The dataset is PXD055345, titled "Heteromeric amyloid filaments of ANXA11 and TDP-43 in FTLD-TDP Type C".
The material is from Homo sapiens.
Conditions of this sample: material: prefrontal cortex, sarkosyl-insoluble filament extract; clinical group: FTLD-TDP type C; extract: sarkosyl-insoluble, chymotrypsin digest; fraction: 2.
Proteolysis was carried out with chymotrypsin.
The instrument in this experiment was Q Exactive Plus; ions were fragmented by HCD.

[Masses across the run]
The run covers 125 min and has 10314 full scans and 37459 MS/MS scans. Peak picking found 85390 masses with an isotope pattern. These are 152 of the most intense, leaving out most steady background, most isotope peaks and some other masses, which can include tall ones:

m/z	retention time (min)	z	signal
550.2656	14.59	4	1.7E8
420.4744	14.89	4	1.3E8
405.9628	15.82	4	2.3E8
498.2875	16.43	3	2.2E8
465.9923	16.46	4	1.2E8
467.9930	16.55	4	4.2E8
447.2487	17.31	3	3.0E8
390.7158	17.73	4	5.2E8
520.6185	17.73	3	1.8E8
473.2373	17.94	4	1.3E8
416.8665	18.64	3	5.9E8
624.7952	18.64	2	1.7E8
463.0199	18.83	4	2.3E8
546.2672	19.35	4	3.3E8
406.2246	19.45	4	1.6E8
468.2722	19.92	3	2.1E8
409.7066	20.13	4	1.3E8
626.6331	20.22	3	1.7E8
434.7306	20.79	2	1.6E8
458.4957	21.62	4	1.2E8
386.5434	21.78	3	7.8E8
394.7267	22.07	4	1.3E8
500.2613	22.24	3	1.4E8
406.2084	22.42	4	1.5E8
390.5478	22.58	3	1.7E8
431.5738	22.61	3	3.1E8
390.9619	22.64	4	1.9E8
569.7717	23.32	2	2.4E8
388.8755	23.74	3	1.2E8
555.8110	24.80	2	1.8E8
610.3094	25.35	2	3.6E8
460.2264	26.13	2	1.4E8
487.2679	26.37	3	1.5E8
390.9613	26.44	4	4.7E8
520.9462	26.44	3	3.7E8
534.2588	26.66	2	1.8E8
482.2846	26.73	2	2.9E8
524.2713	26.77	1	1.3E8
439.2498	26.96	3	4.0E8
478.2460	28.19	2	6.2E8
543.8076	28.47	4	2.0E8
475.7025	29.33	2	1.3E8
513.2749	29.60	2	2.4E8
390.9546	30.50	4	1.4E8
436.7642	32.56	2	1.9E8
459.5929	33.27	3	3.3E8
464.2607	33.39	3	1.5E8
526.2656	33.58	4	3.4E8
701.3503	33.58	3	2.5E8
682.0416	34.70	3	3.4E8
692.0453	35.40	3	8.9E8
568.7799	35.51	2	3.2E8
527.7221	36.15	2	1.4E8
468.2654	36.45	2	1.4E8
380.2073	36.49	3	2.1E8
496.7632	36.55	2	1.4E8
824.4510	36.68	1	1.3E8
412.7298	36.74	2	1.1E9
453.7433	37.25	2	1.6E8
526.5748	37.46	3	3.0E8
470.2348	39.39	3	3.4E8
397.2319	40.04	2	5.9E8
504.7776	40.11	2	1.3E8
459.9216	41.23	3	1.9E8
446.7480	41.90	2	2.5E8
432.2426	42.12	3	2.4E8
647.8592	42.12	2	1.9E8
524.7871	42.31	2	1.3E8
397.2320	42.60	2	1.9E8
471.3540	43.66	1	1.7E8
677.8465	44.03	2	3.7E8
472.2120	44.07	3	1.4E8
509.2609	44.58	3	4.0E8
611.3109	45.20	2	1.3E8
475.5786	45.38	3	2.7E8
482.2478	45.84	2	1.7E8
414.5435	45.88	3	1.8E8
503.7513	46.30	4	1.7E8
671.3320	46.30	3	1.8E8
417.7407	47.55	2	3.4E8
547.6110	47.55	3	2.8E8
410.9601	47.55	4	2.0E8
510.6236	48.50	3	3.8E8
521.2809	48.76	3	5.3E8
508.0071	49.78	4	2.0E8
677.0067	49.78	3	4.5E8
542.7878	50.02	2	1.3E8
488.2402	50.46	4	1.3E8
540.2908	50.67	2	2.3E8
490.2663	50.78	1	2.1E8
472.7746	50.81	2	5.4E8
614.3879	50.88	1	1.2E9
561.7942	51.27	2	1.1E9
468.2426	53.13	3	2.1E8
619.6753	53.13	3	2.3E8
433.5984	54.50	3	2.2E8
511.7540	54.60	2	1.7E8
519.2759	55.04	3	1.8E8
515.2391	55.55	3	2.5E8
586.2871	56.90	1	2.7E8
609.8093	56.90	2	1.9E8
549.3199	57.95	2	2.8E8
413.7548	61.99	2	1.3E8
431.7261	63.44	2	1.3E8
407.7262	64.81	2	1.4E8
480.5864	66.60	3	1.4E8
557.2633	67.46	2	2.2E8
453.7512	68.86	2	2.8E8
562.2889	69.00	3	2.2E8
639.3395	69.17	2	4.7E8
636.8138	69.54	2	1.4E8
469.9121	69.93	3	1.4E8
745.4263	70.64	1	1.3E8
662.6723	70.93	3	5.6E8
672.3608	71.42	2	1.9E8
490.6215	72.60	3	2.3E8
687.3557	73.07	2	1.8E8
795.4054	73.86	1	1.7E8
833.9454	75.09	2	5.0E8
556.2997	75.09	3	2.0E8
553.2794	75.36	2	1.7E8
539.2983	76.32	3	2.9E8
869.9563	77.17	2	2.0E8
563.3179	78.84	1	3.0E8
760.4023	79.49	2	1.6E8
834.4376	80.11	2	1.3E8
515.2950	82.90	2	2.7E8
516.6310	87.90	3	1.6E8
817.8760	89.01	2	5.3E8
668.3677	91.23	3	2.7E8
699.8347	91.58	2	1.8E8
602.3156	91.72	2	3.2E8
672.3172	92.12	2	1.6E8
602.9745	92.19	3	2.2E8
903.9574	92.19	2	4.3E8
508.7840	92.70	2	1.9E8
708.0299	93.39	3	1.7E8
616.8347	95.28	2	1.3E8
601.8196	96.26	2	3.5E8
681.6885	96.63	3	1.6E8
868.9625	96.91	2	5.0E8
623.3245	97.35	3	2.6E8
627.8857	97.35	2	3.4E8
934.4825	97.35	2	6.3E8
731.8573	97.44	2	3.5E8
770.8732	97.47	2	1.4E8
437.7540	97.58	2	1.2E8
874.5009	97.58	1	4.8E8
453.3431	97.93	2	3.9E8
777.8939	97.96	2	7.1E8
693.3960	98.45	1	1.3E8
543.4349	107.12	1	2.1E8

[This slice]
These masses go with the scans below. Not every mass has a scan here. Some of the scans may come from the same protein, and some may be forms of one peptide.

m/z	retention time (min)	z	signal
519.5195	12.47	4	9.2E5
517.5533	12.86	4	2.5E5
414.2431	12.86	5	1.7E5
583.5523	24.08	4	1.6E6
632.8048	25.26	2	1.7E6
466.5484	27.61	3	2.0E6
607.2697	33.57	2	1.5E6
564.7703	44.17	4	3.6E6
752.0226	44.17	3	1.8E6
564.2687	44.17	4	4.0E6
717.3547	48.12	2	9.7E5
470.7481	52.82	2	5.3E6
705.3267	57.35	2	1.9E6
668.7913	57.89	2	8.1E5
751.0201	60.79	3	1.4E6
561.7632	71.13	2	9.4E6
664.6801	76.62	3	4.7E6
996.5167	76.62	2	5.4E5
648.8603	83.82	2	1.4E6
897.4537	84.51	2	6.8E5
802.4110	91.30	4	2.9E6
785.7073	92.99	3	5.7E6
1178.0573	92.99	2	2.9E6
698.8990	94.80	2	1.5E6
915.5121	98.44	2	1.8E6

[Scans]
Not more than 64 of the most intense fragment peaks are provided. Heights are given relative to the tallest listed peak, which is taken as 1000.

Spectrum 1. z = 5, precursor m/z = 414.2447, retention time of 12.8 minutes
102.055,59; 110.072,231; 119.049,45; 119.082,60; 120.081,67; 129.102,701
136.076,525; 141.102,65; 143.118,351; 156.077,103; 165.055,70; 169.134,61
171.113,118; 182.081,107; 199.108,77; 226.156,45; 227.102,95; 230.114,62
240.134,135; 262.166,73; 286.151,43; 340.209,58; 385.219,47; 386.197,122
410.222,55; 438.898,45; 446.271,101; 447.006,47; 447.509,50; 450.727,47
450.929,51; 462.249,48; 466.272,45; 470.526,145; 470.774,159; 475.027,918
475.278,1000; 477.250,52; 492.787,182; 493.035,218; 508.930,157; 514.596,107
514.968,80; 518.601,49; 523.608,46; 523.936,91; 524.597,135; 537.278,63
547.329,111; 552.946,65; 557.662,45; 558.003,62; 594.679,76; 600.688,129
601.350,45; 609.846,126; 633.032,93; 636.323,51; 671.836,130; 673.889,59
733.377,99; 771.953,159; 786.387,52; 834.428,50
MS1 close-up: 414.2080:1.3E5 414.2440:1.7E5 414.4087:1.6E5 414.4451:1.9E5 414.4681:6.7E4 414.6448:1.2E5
ID: VAPEKPVKKQKTGETSRAL
How sure: firm, 99%
Also possible: none
Annotated peaks: imm(E) = 102.055; a2 = 143.118; b2 = 171.113; y4 = 446.271; y14+++ = 514.968; y10-NH3++ = 537.278; y5 = 547.329; y15+++ = 557.662; y16+++ = 600.688; y11++ = 609.846; y17+++ = 633.032; y12++ = 673.889; y7 = 733.377; y14++ = 771.953; y8 = 834.428

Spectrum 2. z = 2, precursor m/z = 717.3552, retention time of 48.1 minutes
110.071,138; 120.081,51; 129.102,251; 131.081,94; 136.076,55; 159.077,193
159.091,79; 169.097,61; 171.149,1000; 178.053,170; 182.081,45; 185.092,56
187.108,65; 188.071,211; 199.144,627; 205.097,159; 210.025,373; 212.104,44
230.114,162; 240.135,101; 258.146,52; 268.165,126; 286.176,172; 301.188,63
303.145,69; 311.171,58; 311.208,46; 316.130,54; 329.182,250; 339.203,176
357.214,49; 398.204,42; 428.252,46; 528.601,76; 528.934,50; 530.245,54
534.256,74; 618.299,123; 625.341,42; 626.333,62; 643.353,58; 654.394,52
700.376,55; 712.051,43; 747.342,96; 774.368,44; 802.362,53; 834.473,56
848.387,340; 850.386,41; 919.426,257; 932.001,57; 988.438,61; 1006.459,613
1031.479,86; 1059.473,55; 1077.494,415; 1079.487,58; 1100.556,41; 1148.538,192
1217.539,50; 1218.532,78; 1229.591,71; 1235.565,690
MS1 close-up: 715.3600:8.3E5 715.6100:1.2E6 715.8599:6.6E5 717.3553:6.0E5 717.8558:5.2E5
ID: VVSAASATERQEW
How sure: firm, 99%
Also possible: none
Annotated peaks: internal-SA-CO = 131.081; internal-SA = 159.077; imm(W) = 159.091; internal-VS-H2O = 169.097; a2 = 171.149; internal-VS = 187.108; b2 = 199.144; y1 = 205.097; internal-SAA-H2O = 212.104; internal-SAA = 230.114; internal-VSA-H2O = 240.135; internal-VSA = 258.146; b3-H2O = 268.165; b3 = 286.176; y2-H2O = 316.130; internal-VSAA = 329.182; b4-H2O = 339.203; b4 = 357.214; b5 = 428.252; y9-H2O++ = 530.245; y4 = 618.299; y5 = 747.342; y6 = 848.387; y7 = 919.426; y8 = 1006.459; y9 = 1077.494; y10 = 1148.538; y11-NH3 = 1218.532; y11 = 1235.565

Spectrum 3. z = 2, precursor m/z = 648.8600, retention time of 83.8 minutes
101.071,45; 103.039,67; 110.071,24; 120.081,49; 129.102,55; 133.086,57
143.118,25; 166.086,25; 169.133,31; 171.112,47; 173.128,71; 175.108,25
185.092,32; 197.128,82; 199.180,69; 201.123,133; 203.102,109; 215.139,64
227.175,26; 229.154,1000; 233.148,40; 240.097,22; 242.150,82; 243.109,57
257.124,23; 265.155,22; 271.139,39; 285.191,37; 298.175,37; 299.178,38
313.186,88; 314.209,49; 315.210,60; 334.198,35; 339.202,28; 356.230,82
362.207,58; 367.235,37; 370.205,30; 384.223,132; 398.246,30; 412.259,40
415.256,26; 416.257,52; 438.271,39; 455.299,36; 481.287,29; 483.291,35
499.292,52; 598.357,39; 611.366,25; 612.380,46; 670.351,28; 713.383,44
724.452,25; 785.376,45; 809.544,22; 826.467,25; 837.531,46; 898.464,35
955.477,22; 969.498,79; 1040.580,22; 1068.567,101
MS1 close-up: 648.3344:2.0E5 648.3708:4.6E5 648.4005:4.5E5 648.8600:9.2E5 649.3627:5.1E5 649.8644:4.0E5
ID: NQLDKADIAVPL
How sure: firm, 98%
Also possible: none
Annotated peaks: imm(Q) = 101.071; y2 = 229.154; b2 = 243.109; b6 = 670.351; b7 = 785.376; b8 = 898.464; b9 = 969.498; b10 = 1068.567

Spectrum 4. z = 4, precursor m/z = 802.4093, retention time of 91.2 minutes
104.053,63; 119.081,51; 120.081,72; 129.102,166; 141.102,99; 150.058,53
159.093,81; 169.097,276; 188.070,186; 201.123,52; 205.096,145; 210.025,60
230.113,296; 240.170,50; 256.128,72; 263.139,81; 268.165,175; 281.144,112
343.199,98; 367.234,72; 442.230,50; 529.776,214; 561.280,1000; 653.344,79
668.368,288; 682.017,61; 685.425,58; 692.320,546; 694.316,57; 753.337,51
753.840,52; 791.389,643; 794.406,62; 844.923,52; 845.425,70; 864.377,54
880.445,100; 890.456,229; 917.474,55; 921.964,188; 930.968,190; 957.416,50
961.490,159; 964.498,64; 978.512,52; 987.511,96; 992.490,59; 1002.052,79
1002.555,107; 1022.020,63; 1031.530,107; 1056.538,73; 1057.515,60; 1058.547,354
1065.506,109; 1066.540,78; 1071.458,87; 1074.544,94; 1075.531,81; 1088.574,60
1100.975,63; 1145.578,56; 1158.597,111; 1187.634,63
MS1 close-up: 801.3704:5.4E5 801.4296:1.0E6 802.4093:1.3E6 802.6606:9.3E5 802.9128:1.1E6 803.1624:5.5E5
ID: TQLKTITSQWKEEDATLSSPAVVMPTMGR picked at isotope +1
How sure: firm, 99%
Also possible: none
Annotated peaks: imm(M) = 104.053; internal-PA-CO = 141.102; imm(W) = 159.093; internal-PA = 169.097; internal-LS = 201.123; b2 = 230.113; internal-SPA = 256.128; internal-PAV = 268.165; y5++ = 281.144; b3 = 343.199; internal-PAVV = 367.234; y10++ = 529.776; y5 = 561.280; b6 = 685.425; y6 = 692.320; y7 = 791.389; b14++ = 844.923; b14++ 13C = 845.425; b15++ = 880.445; y8 = 890.456; b16-H2O++ = 921.964; b16++ = 930.968; y9 = 961.490; b17-H2O++ = 978.512; b17++ = 987.511; b18-H2O++ = 1022.020; y10 = 1058.547; b19++ = 1074.544; y11 = 1145.578; b21++ = 1158.597; b10 = 1187.634

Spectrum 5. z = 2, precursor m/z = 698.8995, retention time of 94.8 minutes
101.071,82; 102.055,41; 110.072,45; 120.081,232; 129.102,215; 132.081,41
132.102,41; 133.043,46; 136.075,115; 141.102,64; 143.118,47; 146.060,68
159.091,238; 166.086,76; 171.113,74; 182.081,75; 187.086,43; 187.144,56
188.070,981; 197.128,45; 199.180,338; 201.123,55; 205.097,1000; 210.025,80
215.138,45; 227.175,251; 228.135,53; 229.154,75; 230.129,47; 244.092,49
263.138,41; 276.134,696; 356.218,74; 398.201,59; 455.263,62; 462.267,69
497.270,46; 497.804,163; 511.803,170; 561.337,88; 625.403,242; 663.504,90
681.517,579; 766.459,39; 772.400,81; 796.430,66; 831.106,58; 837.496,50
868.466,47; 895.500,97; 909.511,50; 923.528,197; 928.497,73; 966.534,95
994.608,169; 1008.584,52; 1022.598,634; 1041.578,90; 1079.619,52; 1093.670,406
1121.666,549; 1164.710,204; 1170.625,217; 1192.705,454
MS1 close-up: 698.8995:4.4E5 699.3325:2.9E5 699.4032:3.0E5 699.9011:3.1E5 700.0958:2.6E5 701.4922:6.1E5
ID: ILELRPGSGVVAW
How sure: firm, 99%
Also possible: none
Annotated peaks: imm(E) = 102.055; internal-VA-CO = 143.118; imm(W) = 159.091; internal-VA = 171.113; y1-H2O = 187.086; a2 = 199.180; y1 = 205.097; b2 = 227.175; y2 = 276.134; b3 = 356.218; internal-PGSGV = 398.201; b9++ = 462.267; internal-PGSGVV = 497.270; b10++ = 511.803; b11++ = 561.337; b5 = 625.403; y8 = 772.400; b9 = 923.528; y9 = 928.497; a10 = 994.608; b10 = 1022.598; y10 = 1041.578; a11 = 1093.670; b11 = 1121.666; a12 = 1164.710; y11 = 1170.625; b12 = 1192.705

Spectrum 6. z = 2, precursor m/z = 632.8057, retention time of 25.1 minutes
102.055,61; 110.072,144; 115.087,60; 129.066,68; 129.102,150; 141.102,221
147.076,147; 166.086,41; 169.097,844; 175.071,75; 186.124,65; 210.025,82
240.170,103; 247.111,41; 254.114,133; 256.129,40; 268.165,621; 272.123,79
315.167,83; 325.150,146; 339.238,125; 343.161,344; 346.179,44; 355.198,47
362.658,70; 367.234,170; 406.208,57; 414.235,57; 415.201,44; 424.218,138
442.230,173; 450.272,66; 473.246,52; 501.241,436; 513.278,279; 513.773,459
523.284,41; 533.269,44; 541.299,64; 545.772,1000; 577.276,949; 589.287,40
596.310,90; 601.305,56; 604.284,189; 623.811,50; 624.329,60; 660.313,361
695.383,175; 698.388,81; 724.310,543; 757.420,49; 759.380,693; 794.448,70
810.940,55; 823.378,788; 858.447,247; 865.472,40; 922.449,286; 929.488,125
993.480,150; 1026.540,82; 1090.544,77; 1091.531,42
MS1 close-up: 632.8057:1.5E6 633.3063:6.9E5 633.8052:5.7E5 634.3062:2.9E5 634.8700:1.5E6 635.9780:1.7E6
ID: SSPAVVM(ox)PTM(ox)GR
How sure: firm, 99%
Also possible: none
Annotated peaks: internal-PA-CO = 141.102; a2 = 147.076; internal-PA = 169.097; b2 = 175.071; internal-VM(ox) = 247.111; b3-H2O = 254.114; internal-SPA = 256.129; internal-PAV = 268.165; b3 = 272.123; a4 = 315.167; b4-H2O = 325.150; b4 = 343.161; internal-VVM(ox) = 346.179; internal-SPAV = 355.198; y6++ = 362.658; internal-PAVV = 367.234; a5 = 414.235; b5-H2O = 424.218; b5 = 442.230; y5-CH4SO = 513.278; y10-CH4SO++ = 513.773; b6-H2O = 523.284; b6 = 541.299; y10++ = 545.772; y5 = 577.276; y11++ = 589.287; y6-CH4SO = 660.313; y6 = 724.310; y7-CH4SO = 759.380; y7 = 823.378; y8-CH4SO = 858.447; y8 = 922.449; y9-CH4SO = 929.488; y9 = 993.480; y10-CH4SO = 1026.540; y10 = 1090.544

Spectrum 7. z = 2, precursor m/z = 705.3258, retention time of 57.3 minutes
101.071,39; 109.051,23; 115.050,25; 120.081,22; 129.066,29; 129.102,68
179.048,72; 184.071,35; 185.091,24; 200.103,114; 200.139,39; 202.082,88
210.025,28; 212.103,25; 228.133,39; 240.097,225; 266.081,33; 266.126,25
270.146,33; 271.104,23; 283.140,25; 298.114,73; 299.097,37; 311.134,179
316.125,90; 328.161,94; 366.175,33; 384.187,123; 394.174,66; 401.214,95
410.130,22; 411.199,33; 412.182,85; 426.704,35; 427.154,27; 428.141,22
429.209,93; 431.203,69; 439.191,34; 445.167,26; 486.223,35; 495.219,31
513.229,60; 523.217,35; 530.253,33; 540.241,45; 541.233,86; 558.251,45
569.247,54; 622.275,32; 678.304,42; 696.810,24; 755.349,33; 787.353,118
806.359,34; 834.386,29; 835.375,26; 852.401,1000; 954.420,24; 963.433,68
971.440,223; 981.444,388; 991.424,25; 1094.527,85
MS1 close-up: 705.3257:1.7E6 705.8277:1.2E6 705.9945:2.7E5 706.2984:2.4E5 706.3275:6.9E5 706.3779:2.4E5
ID: GGSNIEPSVRSC(cam)F
How sure: firm, 99%
Also possible: none
Annotated peaks: b2 = 115.050; imm(F) = 120.081; b3-H2O = 184.071; internal-PS = 185.091; internal-NI-CO = 200.139; b3 = 202.082; internal-NI = 228.133; b4-H2O = 298.114; b4-NH3 = 299.097; b4 = 316.125; a5 = 401.214; b5-H2O = 411.199; b5-NH3 = 412.182; y7++ = 426.704; b5 = 429.209; a6 = 530.253; b6-H2O = 540.241; b6 = 558.251; y4 = 569.247; parent-NH3++ = 696.810; y6 = 755.349; y7-H2O = 834.386; y7-NH3 = 835.375; y7 = 852.401; y8-H2O = 963.433; y8 = 981.444; y9 = 1094.527

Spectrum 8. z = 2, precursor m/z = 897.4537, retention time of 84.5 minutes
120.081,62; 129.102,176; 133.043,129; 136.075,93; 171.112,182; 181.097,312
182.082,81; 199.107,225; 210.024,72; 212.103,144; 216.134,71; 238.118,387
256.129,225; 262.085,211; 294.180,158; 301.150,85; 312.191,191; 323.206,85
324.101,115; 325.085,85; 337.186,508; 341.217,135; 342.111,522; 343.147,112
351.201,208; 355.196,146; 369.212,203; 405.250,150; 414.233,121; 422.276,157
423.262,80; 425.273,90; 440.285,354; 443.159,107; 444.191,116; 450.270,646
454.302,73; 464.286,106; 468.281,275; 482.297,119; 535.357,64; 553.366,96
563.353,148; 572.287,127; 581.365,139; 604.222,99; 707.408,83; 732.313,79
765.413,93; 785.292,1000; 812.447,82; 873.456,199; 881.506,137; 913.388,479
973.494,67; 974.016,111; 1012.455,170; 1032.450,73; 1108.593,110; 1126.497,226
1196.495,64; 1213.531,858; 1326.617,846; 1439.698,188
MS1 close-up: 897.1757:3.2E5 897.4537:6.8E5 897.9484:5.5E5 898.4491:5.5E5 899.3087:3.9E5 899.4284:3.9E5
ID: VGPTIISNVKPNMTC(cam)Y
How sure: good, 90%
Also possible: none
Annotated peaks: a2 = 129.102; imm(C(cam)) = 133.043; imm(Y) = 136.075; internal-PT-CO = 171.112; internal-PT-H2O = 181.097; y1 = 182.082; internal-PT = 199.107; internal-PN = 212.103; internal-GPT-H2O = 238.118; internal-GPT = 256.129; internal-TC(cam) = 262.085; internal-PTI-H2O = 294.180; internal-SNV = 301.150; internal-PTI = 312.191; y2-H2O = 324.101; b4-H2O = 337.186; y2 = 342.111; b4 = 355.196; internal-GPTI = 369.212; internal-ISNV = 414.233; internal-PTII = 425.273; a5 = 440.285; y3 = 443.159; internal-PNMT = 444.191; b5-H2O = 450.270; b5 = 468.281; a6 = 553.366; b6-H2O = 563.353; b6 = 581.365; internal-PNMTC(cam) = 604.222; b8-NH3 = 765.413; y6 = 785.292; b9 = 881.506; y7 = 913.388; y8 = 1012.455; y9 = 1126.497; y10-NH3 = 1196.495; y10 = 1213.531; y11 = 1326.617; y12 = 1439.698

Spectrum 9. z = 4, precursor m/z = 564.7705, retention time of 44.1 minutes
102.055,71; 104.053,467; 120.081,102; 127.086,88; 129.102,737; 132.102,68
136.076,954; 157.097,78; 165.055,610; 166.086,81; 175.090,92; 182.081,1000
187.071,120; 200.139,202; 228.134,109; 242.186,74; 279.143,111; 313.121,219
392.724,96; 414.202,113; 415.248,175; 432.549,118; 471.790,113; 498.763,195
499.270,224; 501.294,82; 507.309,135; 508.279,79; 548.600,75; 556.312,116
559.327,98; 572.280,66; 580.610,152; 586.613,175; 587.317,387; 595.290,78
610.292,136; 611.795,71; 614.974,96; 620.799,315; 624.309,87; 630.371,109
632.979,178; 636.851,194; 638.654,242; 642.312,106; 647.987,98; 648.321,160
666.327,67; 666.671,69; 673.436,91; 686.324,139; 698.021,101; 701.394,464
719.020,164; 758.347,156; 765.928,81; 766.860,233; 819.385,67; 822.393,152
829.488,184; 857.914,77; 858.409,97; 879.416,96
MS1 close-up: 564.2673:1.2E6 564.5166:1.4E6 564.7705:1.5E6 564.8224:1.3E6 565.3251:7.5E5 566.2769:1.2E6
ID: ERRDVKPDEDMSGKNIAMY picked at isotope +2
How sure: firm, 99%
Also possible: none
Annotated peaks: a1 = 102.055; imm(M) = 104.053; imm(Y) = 136.076; y1 = 182.081; b4++ = 279.143; y2 = 313.121; b6++ = 392.724; b10+++ = 414.202; b8++ = 498.763; b14+++ = 548.600; b15+++ = 586.613; b10-H2O++ = 611.795; b10++ = 620.799; b16+++ = 624.309; b17+++ = 647.987; b17+++ 13C = 648.321; b11++ = 686.324; b13++ = 758.347; b14++ = 822.393; b15++ = 879.416

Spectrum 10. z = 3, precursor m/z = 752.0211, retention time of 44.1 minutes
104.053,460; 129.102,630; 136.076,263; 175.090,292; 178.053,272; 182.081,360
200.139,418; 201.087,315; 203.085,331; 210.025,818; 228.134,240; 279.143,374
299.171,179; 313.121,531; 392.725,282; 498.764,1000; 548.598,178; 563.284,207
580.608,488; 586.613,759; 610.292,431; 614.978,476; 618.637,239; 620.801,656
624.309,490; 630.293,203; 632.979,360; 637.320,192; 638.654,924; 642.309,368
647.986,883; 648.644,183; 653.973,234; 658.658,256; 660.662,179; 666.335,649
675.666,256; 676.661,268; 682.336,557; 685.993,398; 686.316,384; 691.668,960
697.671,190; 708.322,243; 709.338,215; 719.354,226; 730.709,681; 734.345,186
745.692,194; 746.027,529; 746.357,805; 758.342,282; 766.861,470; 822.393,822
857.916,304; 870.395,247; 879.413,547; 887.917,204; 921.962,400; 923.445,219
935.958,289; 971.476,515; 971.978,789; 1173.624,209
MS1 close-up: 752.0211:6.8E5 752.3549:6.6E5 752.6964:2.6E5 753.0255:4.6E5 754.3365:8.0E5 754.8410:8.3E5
ID: ERRDVKPDEDMSGKNIAMY
How sure: firm, 99%
Also possible: none
Annotated peaks: imm(M) = 104.053; imm(Y) = 136.076; y1 = 182.081; b4++ = 279.143; internal-NIA = 299.171; y2 = 313.121; b6++ = 392.725; b8++ = 498.764; b9++ = 563.284; b10++ = 620.801; b11++ = 686.316; parent-H2O+++ = 746.027; parent-NH3+++ = 746.357; b13++ = 758.342; b14++ = 822.393; b15++ = 879.413; b16++ = 935.958; b17++ = 971.476; b17++ 13C = 971.978

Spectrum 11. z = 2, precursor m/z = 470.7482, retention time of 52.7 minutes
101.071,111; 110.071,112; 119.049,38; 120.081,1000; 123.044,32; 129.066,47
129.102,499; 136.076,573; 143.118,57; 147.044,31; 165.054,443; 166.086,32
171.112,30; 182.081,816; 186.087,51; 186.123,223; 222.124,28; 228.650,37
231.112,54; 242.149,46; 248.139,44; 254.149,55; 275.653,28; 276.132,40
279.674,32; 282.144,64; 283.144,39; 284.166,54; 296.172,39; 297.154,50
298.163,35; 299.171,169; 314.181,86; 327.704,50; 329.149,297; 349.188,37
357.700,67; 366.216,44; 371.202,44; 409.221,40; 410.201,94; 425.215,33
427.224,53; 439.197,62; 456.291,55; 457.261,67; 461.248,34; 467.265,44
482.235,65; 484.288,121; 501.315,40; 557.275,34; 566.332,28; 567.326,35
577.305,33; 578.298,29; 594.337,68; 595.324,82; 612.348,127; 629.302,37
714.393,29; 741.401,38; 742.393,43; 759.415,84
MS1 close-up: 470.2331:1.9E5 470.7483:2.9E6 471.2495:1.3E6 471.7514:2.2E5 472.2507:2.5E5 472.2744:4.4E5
ID: GKQGIQFY
How sure: good, 95%
Also possible: none
Annotated peaks: imm(Q) = 101.071; imm(F) = 120.081; imm(Y) = 136.076; internal-GI-CO = 143.118; internal-GI = 171.112; y1 = 182.081; internal-QG = 186.087; b2 = 186.123; internal-IQ = 242.149; internal-QF-CO = 248.139; internal-QF = 276.132; b3-H2O = 296.172; b3-NH3 = 297.154; b6-NH3++ = 298.163; internal-QGI = 299.171; b3 = 314.181; y2 = 329.149; b4 = 371.202; y3-H2O = 439.197; a5 = 456.291; b5-NH3 = 467.265; b5 = 484.288; b6-H2O = 594.337; b6-NH3 = 595.324; b6 = 612.348; b7-H2O = 741.401; b7-NH3 = 742.393; b7 = 759.415

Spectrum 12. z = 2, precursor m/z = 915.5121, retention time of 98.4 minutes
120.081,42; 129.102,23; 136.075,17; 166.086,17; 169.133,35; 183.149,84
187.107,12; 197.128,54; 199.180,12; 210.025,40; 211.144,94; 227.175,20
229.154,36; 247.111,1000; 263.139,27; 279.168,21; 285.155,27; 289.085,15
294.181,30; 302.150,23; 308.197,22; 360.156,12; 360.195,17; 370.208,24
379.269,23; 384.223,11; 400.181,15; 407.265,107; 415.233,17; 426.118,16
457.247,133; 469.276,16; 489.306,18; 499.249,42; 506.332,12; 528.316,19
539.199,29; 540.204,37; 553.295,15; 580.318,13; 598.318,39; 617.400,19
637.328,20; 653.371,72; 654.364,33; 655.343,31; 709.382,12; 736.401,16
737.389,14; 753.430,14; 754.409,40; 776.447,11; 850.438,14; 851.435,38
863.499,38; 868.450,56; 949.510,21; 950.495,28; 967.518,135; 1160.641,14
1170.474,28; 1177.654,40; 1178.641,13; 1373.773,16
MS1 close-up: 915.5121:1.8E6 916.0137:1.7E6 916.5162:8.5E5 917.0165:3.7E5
ID: VDVGQVGVNVPIPVPLPM
How sure: firm, 99%
Also possible: none
Annotated peaks: internal-VP-CO = 169.133; internal-PI-CO = 183.149; a2 = 187.107; internal-VP = 197.128; internal-PI = 211.144; y2 = 247.111; internal-VGQ = 285.155; internal-PVP = 294.181; internal-PIP = 308.197; y3 = 360.195; internal-VGVN = 370.208; internal-VGQV = 384.223; internal-DVGQ = 400.181; internal-VPIP = 407.265; y4 = 457.247; b5 = 499.249; b6 = 598.318; internal-PIPVPL = 617.400; b7-H2O = 637.328; y6 = 653.371; b7 = 655.343; b8-H2O = 736.401; b8 = 754.409; b9-H2O = 850.438; y8 = 863.499; b9 = 868.450; b10-H2O = 949.510; b10-NH3 = 950.495; b10 = 967.518; b12 = 1177.654; b14 = 1373.773

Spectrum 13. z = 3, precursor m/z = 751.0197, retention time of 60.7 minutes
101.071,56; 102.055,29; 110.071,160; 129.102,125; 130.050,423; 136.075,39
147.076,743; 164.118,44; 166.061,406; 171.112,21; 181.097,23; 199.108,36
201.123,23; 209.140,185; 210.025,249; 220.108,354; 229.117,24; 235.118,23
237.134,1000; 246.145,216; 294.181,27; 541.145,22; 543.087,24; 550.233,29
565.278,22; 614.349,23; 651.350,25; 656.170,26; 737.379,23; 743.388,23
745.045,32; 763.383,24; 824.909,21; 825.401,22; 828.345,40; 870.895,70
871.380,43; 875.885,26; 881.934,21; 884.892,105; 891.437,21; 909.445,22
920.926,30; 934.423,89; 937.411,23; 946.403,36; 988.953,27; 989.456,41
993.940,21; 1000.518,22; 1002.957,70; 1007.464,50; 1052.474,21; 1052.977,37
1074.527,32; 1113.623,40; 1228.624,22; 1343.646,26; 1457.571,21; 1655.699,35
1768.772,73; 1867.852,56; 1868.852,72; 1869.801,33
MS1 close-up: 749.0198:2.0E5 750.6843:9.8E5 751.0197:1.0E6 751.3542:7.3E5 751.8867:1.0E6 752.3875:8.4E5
ID: not identified

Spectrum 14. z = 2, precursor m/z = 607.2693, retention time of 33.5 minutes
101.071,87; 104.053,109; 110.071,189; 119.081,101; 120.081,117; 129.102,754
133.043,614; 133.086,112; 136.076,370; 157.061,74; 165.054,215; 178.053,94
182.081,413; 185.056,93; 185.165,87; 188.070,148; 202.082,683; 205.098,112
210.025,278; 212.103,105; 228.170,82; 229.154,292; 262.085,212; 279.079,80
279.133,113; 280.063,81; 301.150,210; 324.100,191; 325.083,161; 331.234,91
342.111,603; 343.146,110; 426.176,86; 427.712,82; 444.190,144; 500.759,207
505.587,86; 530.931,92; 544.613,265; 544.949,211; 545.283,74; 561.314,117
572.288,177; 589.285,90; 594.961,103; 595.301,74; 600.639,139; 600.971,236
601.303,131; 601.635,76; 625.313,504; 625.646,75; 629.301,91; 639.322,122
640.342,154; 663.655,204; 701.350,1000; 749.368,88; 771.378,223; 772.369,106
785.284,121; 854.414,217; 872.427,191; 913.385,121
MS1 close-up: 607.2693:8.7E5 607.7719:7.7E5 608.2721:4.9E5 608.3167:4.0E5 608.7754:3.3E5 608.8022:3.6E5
Relative to scan 8, the neutral mass is about 580.37 Da lighter. The peaks in common include that scan's y1, y2 and y7.
ID: SNVKPNMTC(cam)Y
How sure: firm, 99%
Also possible: none
Annotated peaks: imm(M) = 104.053; imm(C(cam)) = 133.043; imm(Y) = 136.076; y1 = 182.081; b2-NH3 = 185.056; b2 = 202.082; b3 = 301.150; y2-H2O = 324.100; y2 = 342.111; internal-PNM = 343.146; b8-H2O++ = 427.712; internal-PNMT = 444.190; b6 = 640.342; b7 = 771.378; b8-H2O = 854.414; b8 = 872.427; y7 = 913.385

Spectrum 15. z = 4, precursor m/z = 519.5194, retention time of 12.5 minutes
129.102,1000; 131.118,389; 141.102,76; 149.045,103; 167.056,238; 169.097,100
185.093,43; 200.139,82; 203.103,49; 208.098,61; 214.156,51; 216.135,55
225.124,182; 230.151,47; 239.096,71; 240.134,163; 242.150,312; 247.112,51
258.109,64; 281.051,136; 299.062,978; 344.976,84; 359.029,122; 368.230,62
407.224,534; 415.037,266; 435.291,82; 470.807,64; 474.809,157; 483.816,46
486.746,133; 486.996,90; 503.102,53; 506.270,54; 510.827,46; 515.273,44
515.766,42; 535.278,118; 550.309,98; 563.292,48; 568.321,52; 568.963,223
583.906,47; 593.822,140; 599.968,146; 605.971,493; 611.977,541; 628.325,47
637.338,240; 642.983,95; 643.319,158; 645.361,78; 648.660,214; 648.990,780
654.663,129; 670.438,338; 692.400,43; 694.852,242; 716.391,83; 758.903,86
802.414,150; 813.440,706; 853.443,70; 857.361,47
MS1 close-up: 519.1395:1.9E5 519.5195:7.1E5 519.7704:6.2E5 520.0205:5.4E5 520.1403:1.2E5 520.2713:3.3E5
ID: LQETSKDSSGTKPANKRPM
How sure: firm, 99%
Also possible: none
Annotated peaks: a2 = 214.156; b2-NH3 = 225.124; b2 = 242.150; y2 = 247.112; y7++ = 407.224; y14+++ = 506.270; y15+++ = 535.278; y10++ = 550.309; y16+++ = 568.963; y11++ = 593.822; y17+++ = 611.977; y5-NH3 = 628.325; y12++ = 637.338; y18+++ = 654.663; y13++ = 694.852; y6 = 716.391; y14++ = 758.903; y15++ = 802.414; y7 = 813.440

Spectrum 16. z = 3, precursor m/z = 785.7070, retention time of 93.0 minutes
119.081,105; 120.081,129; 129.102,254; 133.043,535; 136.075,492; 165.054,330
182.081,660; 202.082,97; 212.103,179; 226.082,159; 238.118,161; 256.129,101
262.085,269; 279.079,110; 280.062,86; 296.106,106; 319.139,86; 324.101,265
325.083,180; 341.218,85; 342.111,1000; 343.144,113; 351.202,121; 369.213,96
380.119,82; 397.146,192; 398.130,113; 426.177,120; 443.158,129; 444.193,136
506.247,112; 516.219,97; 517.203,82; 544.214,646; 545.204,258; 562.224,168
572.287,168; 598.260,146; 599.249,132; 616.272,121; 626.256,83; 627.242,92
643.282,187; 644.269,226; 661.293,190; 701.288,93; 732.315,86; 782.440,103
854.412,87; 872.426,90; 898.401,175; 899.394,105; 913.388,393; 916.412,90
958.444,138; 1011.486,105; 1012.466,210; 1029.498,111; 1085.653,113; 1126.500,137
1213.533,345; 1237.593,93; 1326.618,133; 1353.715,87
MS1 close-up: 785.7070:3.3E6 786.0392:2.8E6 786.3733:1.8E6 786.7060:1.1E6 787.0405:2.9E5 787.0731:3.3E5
Relative to scan 8, this peptide measures about 561.21 Da heavier. The peaks in common include that scan's y1, y2, y3, y7, y8, y9, y10 and y11. Shifted by that mass: scan 8's b4 to 916.412 (b9 here), b5 to 1029.498 (b10 here).
ID: ENGNFVGPTIISNVKPNMTC(cam)Y
How sure: firm, 99%
Also possible: none
Annotated peaks: imm(F) = 120.081; imm(C(cam)) = 133.043; imm(Y) = 136.075; y1 = 182.081; internal-SN = 202.082; internal-PN = 212.103; b2-H2O = 226.082; internal-GPT-H2O = 238.118; internal-GPT = 256.129; internal-TC(cam) = 262.085; internal-GNF = 319.139; y2-H2O = 324.101; y2 = 342.111; internal-PNM = 343.144; internal-GPTI = 369.213; b4-H2O = 397.146; b4-NH3 = 398.130; y3 = 443.158; internal-PNMT = 444.193; b5-H2O = 544.214; b5 = 562.224; y10-H2O++ = 598.260; b6-H2O = 643.282; b6-NH3 = 644.269; b6 = 661.293; b7-NH3 = 701.288; b9-H2O = 898.401; b9-NH3 = 899.394; y7 = 913.388; b9 = 916.412; b10-H2O = 1011.486; y8 = 1012.466; b10 = 1029.498; y9 = 1126.500; y10 = 1213.533; y11 = 1326.618

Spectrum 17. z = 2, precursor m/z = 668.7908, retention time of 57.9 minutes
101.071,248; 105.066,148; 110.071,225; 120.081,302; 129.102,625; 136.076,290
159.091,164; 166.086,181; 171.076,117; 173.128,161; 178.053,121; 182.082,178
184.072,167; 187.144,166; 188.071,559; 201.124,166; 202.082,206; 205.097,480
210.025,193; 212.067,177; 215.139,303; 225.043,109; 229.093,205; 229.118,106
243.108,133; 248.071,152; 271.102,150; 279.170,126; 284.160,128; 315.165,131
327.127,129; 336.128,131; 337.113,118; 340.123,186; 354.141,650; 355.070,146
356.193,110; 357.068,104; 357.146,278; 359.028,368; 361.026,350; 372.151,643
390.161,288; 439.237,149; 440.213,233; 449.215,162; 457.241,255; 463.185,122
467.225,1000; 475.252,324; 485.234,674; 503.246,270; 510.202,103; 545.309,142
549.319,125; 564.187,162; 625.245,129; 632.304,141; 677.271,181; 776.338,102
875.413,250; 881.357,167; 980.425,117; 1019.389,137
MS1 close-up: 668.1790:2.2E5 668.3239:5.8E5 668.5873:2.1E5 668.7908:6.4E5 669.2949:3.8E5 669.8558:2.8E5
ID: NNQVC(cam)C(cam)KDLW
How sure: good, 90%
Also possible: none
Annotated peaks: imm(Q) = 101.071; imm(W) = 159.091; y1 = 205.097; b2-NH3 = 212.067; b2 = 229.093; b3-NH3 = 340.123; b3 = 357.146; b8++ = 510.202; y6 = 881.357; y7 = 980.425; b8 = 1019.389

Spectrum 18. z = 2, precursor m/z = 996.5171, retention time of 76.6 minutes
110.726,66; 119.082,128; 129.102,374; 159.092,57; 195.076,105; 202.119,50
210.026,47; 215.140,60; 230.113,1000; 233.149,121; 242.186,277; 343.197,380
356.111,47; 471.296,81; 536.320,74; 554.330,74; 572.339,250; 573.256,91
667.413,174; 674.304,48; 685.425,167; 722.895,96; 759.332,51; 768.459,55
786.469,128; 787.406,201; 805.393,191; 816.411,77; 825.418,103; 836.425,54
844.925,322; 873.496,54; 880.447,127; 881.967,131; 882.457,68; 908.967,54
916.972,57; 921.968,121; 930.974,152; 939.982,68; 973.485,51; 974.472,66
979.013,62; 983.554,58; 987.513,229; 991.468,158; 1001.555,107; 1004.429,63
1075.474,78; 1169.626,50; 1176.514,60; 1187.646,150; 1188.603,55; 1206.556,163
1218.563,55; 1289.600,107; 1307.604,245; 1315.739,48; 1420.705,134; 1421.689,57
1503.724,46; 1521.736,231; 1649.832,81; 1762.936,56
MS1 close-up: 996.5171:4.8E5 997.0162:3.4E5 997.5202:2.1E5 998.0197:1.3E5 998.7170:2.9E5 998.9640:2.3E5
ID: TQLKTITSQWKEEDATL
How sure: firm, 99%
Also possible: none
Annotated peaks: imm(W) = 159.092; a2 = 202.119; y2-H2O = 215.140; b2 = 230.113; y2 = 233.149; internal-LK = 242.186; b3 = 343.197; b4 = 471.296; b5-H2O = 554.330; b5 = 572.339; b6-H2O = 667.413; b6 = 685.425; b12++ = 722.895; b7-H2O = 768.459; b7 = 786.469; b13++ = 787.406; y7 = 805.393; y14-H2O++ = 816.411; y14++ = 825.418; b14-NH3++ = 836.425; b14++ = 844.925; b8 = 873.496; b15++ = 880.447; y15++ = 881.967; b16-H2O++ = 921.968; b16++ = 930.974; b9-H2O = 983.554; parent-H2O++ = 987.513; y8 = 991.468; b9 = 1001.555; b10-H2O = 1169.626; b10 = 1187.646; y10 = 1206.556; y11-H2O = 1289.600; y11 = 1307.604; b11 = 1315.739; y12 = 1420.705; y13-H2O = 1503.724; y13 = 1521.736; y14 = 1649.832; y15 = 1762.936

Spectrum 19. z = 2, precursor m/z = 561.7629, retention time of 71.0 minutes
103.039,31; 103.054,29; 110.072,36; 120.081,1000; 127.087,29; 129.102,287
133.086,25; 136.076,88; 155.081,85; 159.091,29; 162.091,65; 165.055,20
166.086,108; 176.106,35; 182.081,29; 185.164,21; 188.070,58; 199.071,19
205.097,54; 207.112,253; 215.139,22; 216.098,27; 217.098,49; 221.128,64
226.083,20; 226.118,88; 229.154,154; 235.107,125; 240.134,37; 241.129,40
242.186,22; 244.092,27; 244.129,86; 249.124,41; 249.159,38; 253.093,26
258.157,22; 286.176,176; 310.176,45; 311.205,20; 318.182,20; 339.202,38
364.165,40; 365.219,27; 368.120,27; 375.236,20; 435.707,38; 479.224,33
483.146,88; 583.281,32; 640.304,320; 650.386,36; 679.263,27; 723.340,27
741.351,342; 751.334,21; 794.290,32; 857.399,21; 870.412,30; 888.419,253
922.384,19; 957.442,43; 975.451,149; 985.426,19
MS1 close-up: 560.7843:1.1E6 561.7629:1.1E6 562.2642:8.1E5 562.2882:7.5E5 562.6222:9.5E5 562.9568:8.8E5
ID: FSFTGSRSSF
How sure: firm, 99%
Also possible: none
Annotated peaks: imm(F) = 120.081; y1 = 166.086; a2 = 207.112; b2-H2O = 217.098; internal-FT-CO = 221.128; b2 = 235.107; internal-FT = 249.124; b3-H2O = 364.165; b8++ = 435.707; b9++ = 479.224; y5 = 583.281; y6 = 640.304; y7-H2O = 723.340; y7 = 741.351; b8 = 870.412; y8 = 888.419; b9 = 957.442; y9 = 975.451

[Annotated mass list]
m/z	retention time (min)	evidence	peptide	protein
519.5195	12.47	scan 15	LQETSKDSSGTKPANKRPM	HCFC1
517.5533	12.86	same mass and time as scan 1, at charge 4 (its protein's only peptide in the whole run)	VAPEKPVKKQKTGETSRAL	SUB1 (rests on one peptide)
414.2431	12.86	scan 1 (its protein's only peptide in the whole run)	VAPEKPVKKQKTGETSRAL	SUB1 (rests on one peptide)
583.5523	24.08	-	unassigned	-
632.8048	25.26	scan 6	SSPAVVM(ox)PTM(ox)GR	ALDH6A1
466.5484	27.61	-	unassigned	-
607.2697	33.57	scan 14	SNVKPNMTC(cam)Y	ALDH6A1
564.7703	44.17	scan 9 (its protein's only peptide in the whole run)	ERRDVKPDEDMSGKNIAMY picked at isotope +2	KIAA1217 (rests on one peptide)
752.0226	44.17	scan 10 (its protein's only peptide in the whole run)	ERRDVKPDEDMSGKNIAMY	KIAA1217 (rests on one peptide)
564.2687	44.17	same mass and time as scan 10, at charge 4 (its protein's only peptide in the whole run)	ERRDVKPDEDMSGKNIAMY	KIAA1217 (rests on one peptide)
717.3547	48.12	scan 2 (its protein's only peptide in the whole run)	VVSAASATERQEW	PLEKHF1 (rests on one peptide)
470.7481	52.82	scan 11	GKQGIQFY	ALDH6A1
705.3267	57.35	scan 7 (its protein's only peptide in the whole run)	GGSNIEPSVRSC(cam)F	DMD (or a close relative) (rests on one peptide)
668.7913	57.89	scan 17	NNQVC(cam)C(cam)KDLW	HCFC1
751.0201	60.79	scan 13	unassigned	-
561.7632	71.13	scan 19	FSFTGSRSSF	ALDH6A1
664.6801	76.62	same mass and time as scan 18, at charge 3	TQLKTITSQWKEEDATL	ALDH6A1
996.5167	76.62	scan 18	TQLKTITSQWKEEDATL	ALDH6A1
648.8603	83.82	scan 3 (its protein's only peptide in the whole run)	NQLDKADIAVPL	MAP6 (rests on one peptide)
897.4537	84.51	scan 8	VGPTIISNVKPNMTC(cam)Y	ALDH6A1
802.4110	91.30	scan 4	TQLKTITSQWKEEDATLSSPAVVMPTMGR picked at isotope +1	ALDH6A1
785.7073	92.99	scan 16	ENGNFVGPTIISNVKPNMTC(cam)Y	ALDH6A1
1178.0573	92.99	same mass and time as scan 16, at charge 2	ENGNFVGPTIISNVKPNMTC(cam)Y	ALDH6A1
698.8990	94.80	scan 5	ILELRPGSGVVAW	HCFC1
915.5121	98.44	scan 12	VDVGQVGVNVPIPVPLPM	ALDH6A1

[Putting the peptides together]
- Scans 4, 6, 8, 11, 12, 14, 16, 18 and 19: 9 peptides of Methylmalonate-semialdehyde/malonate-semialdehyde dehydrogenase [acylating], mitochondrial (ALDH6A1, Q02252). These scans cover residues 394-414, 464-491 and 499-535 of its 535 residues.
- Scans 5, 15 and 17: 3 peptides of Host cell factor 1 (HCFC1, P51610). These scans cover residues 175-187, 348-357 and 2000-2018 of its 2035 residues.